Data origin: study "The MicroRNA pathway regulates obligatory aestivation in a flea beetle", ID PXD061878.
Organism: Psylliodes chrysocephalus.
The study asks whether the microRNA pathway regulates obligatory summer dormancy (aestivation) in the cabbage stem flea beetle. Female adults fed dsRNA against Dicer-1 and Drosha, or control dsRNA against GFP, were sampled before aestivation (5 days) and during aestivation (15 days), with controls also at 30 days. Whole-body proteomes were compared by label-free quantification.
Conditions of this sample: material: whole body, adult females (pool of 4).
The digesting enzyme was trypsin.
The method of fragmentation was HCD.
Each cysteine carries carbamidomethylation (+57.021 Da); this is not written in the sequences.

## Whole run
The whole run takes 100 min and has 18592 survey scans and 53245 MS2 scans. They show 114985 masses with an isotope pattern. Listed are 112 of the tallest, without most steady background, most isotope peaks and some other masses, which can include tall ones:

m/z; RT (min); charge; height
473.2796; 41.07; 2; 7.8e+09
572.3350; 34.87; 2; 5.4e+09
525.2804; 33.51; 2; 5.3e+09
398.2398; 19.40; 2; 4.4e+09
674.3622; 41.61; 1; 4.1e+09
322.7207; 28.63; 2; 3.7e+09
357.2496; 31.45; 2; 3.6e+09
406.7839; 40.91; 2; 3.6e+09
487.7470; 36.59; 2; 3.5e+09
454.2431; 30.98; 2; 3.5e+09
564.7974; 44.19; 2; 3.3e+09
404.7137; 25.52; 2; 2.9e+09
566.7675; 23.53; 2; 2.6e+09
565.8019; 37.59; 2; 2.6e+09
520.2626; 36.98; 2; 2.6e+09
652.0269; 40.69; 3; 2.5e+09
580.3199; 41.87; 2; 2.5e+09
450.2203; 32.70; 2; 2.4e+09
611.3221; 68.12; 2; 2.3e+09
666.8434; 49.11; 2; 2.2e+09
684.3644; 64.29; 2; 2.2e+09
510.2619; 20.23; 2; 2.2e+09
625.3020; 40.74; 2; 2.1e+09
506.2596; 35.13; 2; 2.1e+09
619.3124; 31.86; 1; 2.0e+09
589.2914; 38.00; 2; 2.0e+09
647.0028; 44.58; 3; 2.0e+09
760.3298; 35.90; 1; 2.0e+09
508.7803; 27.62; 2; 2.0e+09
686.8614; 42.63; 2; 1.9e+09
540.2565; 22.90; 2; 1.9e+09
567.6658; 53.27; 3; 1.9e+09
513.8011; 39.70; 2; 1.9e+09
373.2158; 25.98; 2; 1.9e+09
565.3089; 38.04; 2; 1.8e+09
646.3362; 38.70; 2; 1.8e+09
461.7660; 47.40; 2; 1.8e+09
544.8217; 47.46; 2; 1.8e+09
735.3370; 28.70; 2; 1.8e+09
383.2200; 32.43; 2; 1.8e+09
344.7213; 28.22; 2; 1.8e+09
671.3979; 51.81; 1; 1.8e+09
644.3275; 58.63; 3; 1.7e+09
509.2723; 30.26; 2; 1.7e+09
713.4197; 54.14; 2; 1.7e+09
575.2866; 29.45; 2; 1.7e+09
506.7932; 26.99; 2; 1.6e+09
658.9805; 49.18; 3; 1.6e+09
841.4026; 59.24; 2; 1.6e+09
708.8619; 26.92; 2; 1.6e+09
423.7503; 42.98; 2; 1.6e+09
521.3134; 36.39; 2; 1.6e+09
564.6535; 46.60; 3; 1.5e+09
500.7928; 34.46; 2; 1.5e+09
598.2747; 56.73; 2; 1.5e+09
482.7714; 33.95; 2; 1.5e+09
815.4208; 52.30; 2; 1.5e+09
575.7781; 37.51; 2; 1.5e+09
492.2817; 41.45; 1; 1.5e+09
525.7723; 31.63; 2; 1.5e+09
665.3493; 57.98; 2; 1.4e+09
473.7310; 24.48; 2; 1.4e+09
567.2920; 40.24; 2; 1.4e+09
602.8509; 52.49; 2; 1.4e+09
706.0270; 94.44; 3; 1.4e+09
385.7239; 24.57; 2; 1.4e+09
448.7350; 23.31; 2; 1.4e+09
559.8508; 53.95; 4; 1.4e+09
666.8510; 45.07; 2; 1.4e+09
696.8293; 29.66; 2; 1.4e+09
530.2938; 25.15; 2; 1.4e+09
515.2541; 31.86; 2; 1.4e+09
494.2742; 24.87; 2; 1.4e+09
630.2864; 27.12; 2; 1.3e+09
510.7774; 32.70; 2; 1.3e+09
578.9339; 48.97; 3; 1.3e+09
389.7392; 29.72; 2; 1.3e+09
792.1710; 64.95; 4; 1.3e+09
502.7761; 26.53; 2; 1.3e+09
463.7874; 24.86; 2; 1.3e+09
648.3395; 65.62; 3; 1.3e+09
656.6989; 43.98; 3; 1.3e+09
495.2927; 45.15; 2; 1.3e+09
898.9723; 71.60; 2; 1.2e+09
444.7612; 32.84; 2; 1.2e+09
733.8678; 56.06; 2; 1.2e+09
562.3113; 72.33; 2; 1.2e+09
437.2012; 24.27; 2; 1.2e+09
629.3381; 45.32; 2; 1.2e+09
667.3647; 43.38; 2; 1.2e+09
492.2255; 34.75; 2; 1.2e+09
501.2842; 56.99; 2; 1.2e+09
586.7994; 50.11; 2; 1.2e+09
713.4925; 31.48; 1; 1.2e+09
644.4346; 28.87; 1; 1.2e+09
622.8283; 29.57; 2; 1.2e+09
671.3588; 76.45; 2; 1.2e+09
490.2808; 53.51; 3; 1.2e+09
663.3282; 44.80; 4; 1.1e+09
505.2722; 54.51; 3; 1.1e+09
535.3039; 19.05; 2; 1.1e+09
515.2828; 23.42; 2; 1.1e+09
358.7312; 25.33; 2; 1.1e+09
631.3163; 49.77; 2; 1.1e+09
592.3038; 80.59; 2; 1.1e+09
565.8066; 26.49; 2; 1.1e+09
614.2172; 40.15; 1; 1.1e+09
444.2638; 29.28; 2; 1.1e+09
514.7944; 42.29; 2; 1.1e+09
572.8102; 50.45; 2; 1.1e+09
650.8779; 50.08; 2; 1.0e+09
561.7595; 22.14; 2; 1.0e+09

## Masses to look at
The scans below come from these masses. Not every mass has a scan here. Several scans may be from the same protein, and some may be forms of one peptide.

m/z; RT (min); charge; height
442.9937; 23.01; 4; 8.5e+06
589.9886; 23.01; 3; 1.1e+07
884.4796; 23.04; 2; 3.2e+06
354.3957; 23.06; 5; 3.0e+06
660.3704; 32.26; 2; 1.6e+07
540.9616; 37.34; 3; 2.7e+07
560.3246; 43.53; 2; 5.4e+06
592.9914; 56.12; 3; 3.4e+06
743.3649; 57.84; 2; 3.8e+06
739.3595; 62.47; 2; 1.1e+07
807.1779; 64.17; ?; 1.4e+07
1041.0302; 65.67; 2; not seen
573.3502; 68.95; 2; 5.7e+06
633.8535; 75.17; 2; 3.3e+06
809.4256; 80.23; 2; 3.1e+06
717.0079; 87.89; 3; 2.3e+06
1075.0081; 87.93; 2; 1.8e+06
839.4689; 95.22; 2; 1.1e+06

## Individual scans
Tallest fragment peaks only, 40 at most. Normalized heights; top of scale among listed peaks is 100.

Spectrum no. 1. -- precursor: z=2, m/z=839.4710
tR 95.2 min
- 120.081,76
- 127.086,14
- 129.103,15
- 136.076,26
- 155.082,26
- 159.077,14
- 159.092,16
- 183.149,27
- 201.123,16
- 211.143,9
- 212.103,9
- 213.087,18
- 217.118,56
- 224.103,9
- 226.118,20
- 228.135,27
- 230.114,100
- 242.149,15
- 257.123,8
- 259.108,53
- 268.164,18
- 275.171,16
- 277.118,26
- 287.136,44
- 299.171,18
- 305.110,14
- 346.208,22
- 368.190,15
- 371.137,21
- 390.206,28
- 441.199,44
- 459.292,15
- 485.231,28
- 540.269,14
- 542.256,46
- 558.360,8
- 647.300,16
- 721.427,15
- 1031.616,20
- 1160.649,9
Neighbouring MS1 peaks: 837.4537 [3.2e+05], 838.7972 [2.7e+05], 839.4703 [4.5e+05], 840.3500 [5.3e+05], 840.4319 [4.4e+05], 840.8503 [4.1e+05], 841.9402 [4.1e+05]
Labelled peaks: 275.171 is y3, 346.208 is y4, 459.292 is y5, 558.360 is y6, 1031.616 is y10, 277.118 is b2, 390.206 is b3, 647.300 is b5, 129.103 is y1-H2O, 259.108 is b2-H2O, 120.081 is F immonium
Sequence: [Acetyl]-SFLQEFQVVVLAAGK
Chance of being right: 90%

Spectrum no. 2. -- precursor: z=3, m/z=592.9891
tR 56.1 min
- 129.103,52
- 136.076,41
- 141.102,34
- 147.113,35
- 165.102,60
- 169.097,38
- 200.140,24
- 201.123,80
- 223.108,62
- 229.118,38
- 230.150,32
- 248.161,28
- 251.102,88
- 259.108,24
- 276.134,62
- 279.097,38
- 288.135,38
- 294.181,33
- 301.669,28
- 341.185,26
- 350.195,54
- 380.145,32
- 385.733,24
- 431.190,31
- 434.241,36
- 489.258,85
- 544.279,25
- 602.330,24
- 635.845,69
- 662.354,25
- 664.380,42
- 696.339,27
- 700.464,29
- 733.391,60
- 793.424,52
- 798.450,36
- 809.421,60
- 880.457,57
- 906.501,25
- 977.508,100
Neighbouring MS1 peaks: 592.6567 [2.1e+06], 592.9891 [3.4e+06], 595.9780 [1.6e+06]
Labelled peaks: 147.113 is y1, 248.161 is y2, 434.241 is y3, 662.354 is y5, 809.421 is y6, 880.457 is y7, 977.508 is y8, 489.258 is y8^2, 635.845 is y11^2, 276.134 is b2, 602.330 is b5, 301.669 is b5^2, 350.195 is b6^2, 798.450 is b7, 129.103 is y1-H2O, 230.150 is y2-H2O, 259.108 is b2-NH3, 141.102 is int PA-CO, 169.097 is int PA, 201.123 is int DL-CO, 229.118 is int DL, 288.135 is int WT, 294.181 is int PPV, 431.190 is int PAFD, 544.279 is int PAFDL
Sequence: FQTKPPVPAFDLWTK via the M+2 peak
Chance of being right: 99%

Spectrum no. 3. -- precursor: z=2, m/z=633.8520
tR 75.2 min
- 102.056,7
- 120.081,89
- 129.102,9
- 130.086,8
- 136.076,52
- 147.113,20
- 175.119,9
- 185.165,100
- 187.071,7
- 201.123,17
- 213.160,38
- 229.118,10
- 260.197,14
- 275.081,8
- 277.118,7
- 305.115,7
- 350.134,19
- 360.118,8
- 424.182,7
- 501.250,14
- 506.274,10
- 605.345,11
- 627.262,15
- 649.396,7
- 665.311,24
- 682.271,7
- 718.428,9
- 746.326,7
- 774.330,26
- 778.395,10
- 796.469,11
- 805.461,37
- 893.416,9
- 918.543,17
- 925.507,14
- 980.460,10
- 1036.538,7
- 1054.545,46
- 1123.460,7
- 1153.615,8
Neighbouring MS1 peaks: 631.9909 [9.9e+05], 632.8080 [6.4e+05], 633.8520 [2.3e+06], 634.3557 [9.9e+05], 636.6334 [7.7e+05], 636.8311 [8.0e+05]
Labelled peaks: 147.113 is y1, 260.197 is y2, 649.396 is y5, 796.469 is y6, 925.507 is y7, 1054.545 is y8, 1153.615 is y9, 213.160 is b2, 129.102 is y1-H2O, 130.086 is y1-NH3, 1036.538 is y8-H2O, 185.165 is a2, 201.123 is int VE-CO, 229.118 is int VE, 277.118 is int EF, 102.056 is E immonium, 120.081 is F immonium
Sequence: IVEEFFEILK
Chance of being right: 99%

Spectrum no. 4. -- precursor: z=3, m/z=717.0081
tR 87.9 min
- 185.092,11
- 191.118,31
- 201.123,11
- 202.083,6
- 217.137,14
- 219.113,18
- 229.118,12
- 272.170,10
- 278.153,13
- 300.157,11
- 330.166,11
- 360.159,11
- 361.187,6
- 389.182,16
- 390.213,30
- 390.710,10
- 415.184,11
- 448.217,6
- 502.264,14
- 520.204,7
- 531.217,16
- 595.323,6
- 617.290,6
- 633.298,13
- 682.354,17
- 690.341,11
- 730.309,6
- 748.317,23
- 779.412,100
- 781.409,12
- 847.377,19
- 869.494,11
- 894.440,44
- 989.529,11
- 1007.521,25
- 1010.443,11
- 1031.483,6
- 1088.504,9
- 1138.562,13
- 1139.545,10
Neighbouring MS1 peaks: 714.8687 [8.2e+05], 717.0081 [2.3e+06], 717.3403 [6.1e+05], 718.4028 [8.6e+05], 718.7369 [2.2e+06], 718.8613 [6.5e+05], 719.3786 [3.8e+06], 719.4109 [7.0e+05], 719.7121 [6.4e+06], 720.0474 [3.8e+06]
Labelled peaks: 278.153 is y2, 595.323 is y5, 682.354 is y6, 779.412 is y7, 390.213 is y7^2, 894.440 is y8, 1007.521 is y9, 1138.562 is y10, 219.113 is b2, 520.204 is b5, 633.298 is b6, 748.317 is b7, 847.377 is b8, 1010.443 is b9, 730.309 is b7-H2O, 191.118 is a2, 185.092 is int PS, 201.123 is int LD-CO, 229.118 is int LD, 300.157 is int DAL, 360.159 is int MLD, 389.182 is int PSGF, 415.184 is int DDAL, 502.264 is int PSGFI
Sequence: AFDDALDVYMLDPSGFIMK via the M+1 peak
Chance of being right: 99%

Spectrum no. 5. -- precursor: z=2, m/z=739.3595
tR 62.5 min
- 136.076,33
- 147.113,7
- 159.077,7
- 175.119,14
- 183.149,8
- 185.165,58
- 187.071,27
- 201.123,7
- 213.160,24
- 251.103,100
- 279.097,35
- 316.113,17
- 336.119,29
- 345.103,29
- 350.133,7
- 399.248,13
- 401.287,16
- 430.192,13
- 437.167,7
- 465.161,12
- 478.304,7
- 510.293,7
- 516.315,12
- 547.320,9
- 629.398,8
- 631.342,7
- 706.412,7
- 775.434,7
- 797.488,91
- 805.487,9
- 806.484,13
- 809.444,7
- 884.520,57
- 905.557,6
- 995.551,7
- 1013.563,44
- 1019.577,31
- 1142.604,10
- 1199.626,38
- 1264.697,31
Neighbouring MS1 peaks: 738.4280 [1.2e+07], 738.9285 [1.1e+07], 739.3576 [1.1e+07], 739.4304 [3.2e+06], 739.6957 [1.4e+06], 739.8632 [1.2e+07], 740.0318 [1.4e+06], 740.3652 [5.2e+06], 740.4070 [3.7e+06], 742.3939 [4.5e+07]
Labelled peaks: 175.119 is y1, 401.287 is y3, 516.315 is y4, 629.398 is y5, 797.488 is y7, 399.248 is y7^2, 884.520 is y8, 1013.563 is y9, 1142.604 is y10, 1199.626 is y11, 279.097 is b2, 336.119 is b3, 465.161 is b4, 995.551 is y9-H2O, 251.103 is a2, 437.167 is a4, 159.077 is int GE-CO, 187.071 is int GE, 316.113 is int GEE, 350.133 is int YGE, 510.293 is int PALDI, 136.076 is Y immonium
Sequence: DYGEESPALDILR
Chance of being right: 99%

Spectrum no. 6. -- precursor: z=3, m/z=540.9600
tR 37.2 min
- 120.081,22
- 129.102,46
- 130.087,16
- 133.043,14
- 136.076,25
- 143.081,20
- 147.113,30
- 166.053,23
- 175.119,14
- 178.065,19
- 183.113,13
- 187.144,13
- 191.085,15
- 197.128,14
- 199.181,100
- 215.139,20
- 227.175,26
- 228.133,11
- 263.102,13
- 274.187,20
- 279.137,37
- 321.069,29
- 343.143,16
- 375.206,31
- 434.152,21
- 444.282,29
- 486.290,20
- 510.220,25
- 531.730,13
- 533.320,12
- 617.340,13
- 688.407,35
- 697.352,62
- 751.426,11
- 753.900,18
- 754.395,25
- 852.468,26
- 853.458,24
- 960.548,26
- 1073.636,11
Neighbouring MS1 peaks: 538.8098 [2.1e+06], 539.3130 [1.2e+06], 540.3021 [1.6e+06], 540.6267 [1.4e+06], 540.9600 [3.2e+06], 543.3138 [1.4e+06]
Labelled peaks: no assignments
Sequence: unidentified

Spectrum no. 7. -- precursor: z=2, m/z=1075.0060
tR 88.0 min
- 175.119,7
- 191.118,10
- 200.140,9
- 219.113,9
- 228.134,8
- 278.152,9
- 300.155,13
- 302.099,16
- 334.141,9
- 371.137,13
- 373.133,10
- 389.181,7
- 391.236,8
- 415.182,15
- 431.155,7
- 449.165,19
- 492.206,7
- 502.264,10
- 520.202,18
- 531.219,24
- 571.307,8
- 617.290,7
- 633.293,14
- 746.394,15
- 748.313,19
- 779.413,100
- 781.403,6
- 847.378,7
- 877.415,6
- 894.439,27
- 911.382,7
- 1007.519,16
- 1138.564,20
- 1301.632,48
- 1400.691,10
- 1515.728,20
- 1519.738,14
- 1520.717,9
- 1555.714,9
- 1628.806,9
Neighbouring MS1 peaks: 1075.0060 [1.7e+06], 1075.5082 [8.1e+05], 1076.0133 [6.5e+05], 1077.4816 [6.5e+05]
Labelled peaks: 278.152 is y2, 391.236 is y3, 779.413 is y7, 894.439 is y8, 1007.519 is y9, 1138.564 is y10, 1301.632 is y11, 1400.691 is y12, 1515.728 is y13, 1628.806 is y14, 219.113 is b2, 334.141 is b3, 449.165 is b4, 520.202 is b5, 633.293 is b6, 748.313 is b7, 847.378 is b8, 877.415 is y8-NH3, 431.155 is b4-H2O, 191.118 is a2, 492.206 is a5, 300.155 is int DAL, 302.099 is int DDA, 389.181 is int PSGF, 415.182 is int DDAL, 502.264 is int PSGFI
Sequence: AFDDALDVYMLDPSGFIMK via the M+1 peak
Chance of being right: 99%

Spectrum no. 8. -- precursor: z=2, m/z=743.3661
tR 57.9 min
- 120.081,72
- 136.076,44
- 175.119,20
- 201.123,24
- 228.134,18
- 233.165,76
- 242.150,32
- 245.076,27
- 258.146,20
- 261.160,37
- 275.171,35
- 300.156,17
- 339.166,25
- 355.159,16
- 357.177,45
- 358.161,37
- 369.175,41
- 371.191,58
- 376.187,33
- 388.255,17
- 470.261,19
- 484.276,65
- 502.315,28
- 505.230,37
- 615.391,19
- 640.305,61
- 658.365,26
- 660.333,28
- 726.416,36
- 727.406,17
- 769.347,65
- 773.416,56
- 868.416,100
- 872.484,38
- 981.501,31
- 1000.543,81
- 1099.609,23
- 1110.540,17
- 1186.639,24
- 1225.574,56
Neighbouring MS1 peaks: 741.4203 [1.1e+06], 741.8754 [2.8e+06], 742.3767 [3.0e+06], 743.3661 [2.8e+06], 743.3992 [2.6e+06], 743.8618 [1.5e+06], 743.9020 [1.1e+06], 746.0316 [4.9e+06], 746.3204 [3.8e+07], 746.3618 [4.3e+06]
Labelled peaks: 175.119 is y1, 640.305 is y6, 769.347 is y7, 868.416 is y8, 981.501 is y9, 1110.540 is y10, 1225.574 is y11, 261.160 is b2, 376.187 is b3, 505.230 is b4, 233.165 is a2, 245.076 is int DE, 358.161 is int LDE, 120.081 is F immonium, 136.076 is Y immonium
Sequence: FLDEIVEGYSTGR
Chance of being right: 99%

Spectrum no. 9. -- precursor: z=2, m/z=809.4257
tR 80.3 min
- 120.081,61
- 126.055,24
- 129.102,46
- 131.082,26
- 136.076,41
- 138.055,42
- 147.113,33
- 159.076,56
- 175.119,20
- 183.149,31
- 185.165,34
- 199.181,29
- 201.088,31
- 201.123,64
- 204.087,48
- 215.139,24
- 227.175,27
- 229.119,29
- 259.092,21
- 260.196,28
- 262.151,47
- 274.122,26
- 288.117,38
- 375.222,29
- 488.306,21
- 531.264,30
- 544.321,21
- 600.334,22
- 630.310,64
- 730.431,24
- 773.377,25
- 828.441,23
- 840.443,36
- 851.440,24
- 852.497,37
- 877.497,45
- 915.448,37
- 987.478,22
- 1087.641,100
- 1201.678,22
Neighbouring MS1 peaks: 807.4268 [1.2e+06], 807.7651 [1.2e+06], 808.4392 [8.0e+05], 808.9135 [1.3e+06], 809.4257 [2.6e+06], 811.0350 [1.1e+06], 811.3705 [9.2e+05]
Labelled peaks: 147.113 is y1, 260.196 is y2, 375.222 is y3, 488.306 is y4, 730.431 is y6, 877.497 is y7, 1087.641 is y9, 544.321 is y9^2, 1201.678 is y10, 159.076 is b2, 288.117 is b3, 129.102 is y1-H2O, 131.082 is a2, 600.334 is int PLFEL, 120.081 is F immonium
Sequence: SAEENPLFELIDIK
Chance of being right: 99%

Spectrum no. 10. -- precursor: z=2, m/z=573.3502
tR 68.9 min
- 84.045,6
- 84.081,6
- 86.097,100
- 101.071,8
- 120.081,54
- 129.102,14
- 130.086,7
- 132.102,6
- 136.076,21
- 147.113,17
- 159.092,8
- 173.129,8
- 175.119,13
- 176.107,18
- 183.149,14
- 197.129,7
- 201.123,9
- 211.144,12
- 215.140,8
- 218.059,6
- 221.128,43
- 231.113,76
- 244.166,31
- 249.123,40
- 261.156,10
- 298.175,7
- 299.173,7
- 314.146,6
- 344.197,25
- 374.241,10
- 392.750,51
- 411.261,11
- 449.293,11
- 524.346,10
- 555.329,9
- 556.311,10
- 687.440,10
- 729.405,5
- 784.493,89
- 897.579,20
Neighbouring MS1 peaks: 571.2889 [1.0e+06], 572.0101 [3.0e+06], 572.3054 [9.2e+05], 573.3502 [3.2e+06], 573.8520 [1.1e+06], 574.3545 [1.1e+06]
Labelled peaks: 147.113 is y1, 261.156 is y2, 374.241 is y3, 687.440 is y6, 784.493 is y7, 392.750 is y7^2, 897.579 is y8, 449.293 is y8^2, 249.123 is b2, 129.102 is y1-H2O, 130.086 is y1-NH3, 231.113 is b2-H2O, 344.197 is b3-H2O, 221.128 is a2, 173.129 is int LS-CO, 183.149 is int LP-CO, 197.129 is int TL-H2O, 201.123 is int LS, 211.144 is int LP, 215.140 is int TL, 298.175 is int PLS, 411.261 is int LPLS, 524.346 is int PLSLL, 84.081 is K-NH3 immonium, 86.097 is L/I immonium, 120.081 is F immonium
Sequence: FTLPLSLLNK
Chance of being right: 99%

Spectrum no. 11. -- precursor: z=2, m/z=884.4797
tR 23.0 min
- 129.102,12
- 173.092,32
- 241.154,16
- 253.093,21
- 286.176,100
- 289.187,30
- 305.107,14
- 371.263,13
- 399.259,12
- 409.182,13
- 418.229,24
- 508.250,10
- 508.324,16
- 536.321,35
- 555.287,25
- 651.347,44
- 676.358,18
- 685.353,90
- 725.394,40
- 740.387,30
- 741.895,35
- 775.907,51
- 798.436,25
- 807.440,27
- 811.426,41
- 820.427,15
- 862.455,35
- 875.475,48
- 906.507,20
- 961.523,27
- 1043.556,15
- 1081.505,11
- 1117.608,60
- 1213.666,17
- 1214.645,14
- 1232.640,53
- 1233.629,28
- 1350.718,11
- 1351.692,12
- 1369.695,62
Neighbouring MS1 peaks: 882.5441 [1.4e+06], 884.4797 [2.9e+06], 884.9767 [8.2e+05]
Labelled peaks: 289.187 is y3, 418.229 is y4, 555.287 is y5, 725.394 is y7, 862.455 is y8, 961.523 is y9, 1117.608 is y11, 1232.640 is y12, 1369.695 is y13, 685.353 is y13^2, 741.895 is y14^2, 798.436 is y15^2, 173.092 is b2, 286.176 is b3, 399.259 is b4, 536.321 is b5, 651.347 is b6, 807.440 is b8, 906.507 is b9, 1043.556 is b10, 1213.666 is b12, 1350.718 is b13, 740.387 is b14^2, 775.907 is b15^2, 811.426 is b16^2, 129.102 is y1-H2O, 1351.692 is y13-H2O, 371.263 is a4, 508.324 is a5, 875.475 is precursor-H2O^2, 253.093 is int HD, 409.182 is int HDGV
Sequence: TALIHDGVVHGLHEAAK
Chance of being right: 99%

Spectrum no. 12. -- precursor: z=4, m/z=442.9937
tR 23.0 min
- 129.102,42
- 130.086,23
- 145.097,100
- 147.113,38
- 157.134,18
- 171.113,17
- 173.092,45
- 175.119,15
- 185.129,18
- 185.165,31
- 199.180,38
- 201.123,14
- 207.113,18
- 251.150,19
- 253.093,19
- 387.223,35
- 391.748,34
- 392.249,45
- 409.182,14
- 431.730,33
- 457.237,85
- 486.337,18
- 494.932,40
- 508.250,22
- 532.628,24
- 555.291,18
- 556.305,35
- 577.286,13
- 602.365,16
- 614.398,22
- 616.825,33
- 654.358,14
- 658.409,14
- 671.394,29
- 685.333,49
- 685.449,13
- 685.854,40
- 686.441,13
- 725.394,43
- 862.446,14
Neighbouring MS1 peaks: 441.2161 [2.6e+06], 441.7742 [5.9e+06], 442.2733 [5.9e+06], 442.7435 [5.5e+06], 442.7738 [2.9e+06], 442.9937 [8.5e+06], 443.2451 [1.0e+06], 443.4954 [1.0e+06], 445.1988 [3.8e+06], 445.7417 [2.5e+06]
Labelled peaks: 147.113 is y1, 145.097 is y3^2, 555.291 is y5, 725.394 is y7, 862.446 is y8, 431.730 is y8^2, 616.825 is y12^2, 457.237 is y13^3, 494.932 is y14^3, 532.628 is y15^3, 556.305 is y16^3, 173.092 is b2, 129.102 is y1-H2O, 130.086 is y1-NH3, 201.123 is y2-NH3, 157.134 is int AL-CO, 171.113 is int GL, 185.129 is int AL, 251.150 is int IH, 253.093 is int HD, 409.182 is int HDGV
Sequence: TALIHDGVVHGLHEAAK via the M+1 peak
Chance of being right: 99%

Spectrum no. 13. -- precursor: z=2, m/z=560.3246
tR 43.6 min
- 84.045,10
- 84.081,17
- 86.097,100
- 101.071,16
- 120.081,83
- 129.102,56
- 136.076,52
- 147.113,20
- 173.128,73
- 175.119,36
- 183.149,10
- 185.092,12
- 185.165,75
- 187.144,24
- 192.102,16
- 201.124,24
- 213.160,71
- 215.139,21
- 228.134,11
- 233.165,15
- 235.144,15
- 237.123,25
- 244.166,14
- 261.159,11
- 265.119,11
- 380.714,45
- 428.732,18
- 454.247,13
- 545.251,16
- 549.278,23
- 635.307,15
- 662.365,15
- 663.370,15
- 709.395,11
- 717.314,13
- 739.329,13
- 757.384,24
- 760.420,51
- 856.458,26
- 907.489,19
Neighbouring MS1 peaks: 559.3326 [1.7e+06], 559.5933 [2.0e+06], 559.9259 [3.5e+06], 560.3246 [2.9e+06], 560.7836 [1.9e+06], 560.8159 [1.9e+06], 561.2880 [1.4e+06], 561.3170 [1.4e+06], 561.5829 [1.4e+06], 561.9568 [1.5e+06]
Labelled peaks: 147.113 is y1, 663.370 is y6, 760.420 is y7, 380.714 is y7^2, 907.489 is y8, 454.247 is y8^2, 213.160 is b2, 129.102 is y1-H2O, 185.165 is a2, 187.144 is int TL-CO, 215.139 is int TL, 233.165 is int LF-CO, 261.159 is int LF, 84.081 is K-NH3 immonium, 86.097 is L/I immonium, 120.081 is F immonium
Sequence: VLFPTLTNSK
Chance of being right: 90%

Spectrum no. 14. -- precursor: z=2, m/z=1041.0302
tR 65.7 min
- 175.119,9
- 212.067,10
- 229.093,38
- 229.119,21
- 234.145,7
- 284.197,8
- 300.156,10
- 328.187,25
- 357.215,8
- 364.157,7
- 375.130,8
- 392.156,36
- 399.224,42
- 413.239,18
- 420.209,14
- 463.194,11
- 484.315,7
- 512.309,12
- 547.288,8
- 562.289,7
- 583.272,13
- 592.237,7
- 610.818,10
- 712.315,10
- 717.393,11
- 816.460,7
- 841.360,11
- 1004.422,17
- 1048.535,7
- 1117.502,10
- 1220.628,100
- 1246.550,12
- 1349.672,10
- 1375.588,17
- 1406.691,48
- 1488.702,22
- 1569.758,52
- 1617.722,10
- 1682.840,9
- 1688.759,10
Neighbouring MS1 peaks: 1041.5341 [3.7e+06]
Labelled peaks: 175.119 is y1, 547.288 is y5, 717.393 is y7, 816.460 is y8, 562.289 is y11^2, 1220.628 is y12, 610.818 is y12^2, 1349.672 is y13, 1406.691 is y14, 1569.758 is y15, 1682.840 is y16, 229.119 is b2, 328.187 is b3, 399.224 is b4, 512.309 is b5, 1048.535 is y10-H2O, 484.315 is a5, 284.197 is int VAI, 300.156 is int EVA, 357.215 is int VGLS, 413.239 is int EVAI
Sequence: VEVAIYGEPGSYVGLSGIDR
Chance of being right: 99%

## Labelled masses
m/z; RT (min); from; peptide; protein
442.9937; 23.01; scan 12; TALIHDGVVHGLHEAAK via the M+1 peak; 40S ribosomal protein S12 (A0A9P0D6X1)
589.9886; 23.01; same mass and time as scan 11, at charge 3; TALIHDGVVHGLHEAAK; 40S ribosomal protein S12 (A0A9P0D6X1)
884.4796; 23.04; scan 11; TALIHDGVVHGLHEAAK; 40S ribosomal protein S12 (A0A9P0D6X1)
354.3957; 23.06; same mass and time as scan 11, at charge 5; TALIHDGVVHGLHEAAK; 40S ribosomal protein S12 (A0A9P0D6X1)
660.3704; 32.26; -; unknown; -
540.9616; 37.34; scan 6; unknown; -
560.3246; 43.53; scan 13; VLFPTLTNSK; Probable proline--tRNA ligase, mitochondrial (A0A9P0GLF3)
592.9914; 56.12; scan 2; FQTKPPVPAFDLWTK via the M+2 peak; Uncharacterized protein (A0A9P0CTR1)
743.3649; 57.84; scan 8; FLDEIVEGYSTGR; Uncharacterized protein (A0A9P0CTR1)
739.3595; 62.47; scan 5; DYGEESPALDILR; 40S ribosomal protein S12 (A0A9P0D6X1)
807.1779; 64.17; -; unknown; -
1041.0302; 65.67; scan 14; VEVAIYGEPGSYVGLSGIDR; Uncharacterized protein (A0A9P0CTR1)
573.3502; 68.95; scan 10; FTLPLSLLNK; Translation initiation factor eIF2B subunit gamma (A0A9P0D770)
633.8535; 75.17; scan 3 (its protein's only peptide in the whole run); IVEEFFEILK; protein-tyrosine-phosphatase (A0A9P0CXE6) (rests on one peptide)
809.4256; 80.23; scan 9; SAEENPLFELIDIK; Probable proline--tRNA ligase, mitochondrial (A0A9P0GLF3)
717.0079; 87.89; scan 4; AFDDALDVYMLDPSGFIMK via the M+1 peak; Uncharacterized protein (A0A9P0CTR1)
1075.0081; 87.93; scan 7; AFDDALDVYMLDPSGFIMK via the M+1 peak; Uncharacterized protein (A0A9P0CTR1)
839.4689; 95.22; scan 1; [Acetyl]-SFLQEFQVVVLAAGK; Translation initiation factor eIF2B subunit gamma (A0A9P0D770)

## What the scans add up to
- Scans 1 and 10: 2 peptides of Translation initiation factor eIF2B subunit gamma (PSYICH_LOCUS12926, A0A9P0D770). These scans cover residues 2-16 and 186-195 of its 456 residues.
- Scans 2, 4, 7, 8 and 14: 4 peptides of Uncharacterized protein (PSYICH_LOCUS6925, A0A9P0CTR1). These scans cover residues 275-293, 510-522, 771-790 and 1566-1580 of its 1751 residues.
- Scans 5, 11 and 12: 2 peptides of 40S ribosomal protein S12 (PSYICH_LOCUS11156, A0A9P0D6X1). These scans cover residues 33-49 and 122-134 of its 141 residues.
- Scans 9 and 13: 2 peptides of Probable proline--tRNA ligase, mitochondrial (PSYICH_LOCUS13492, A0A9P0GLF3). These scans cover residues 81-90 and 406-419 of its 441 residues.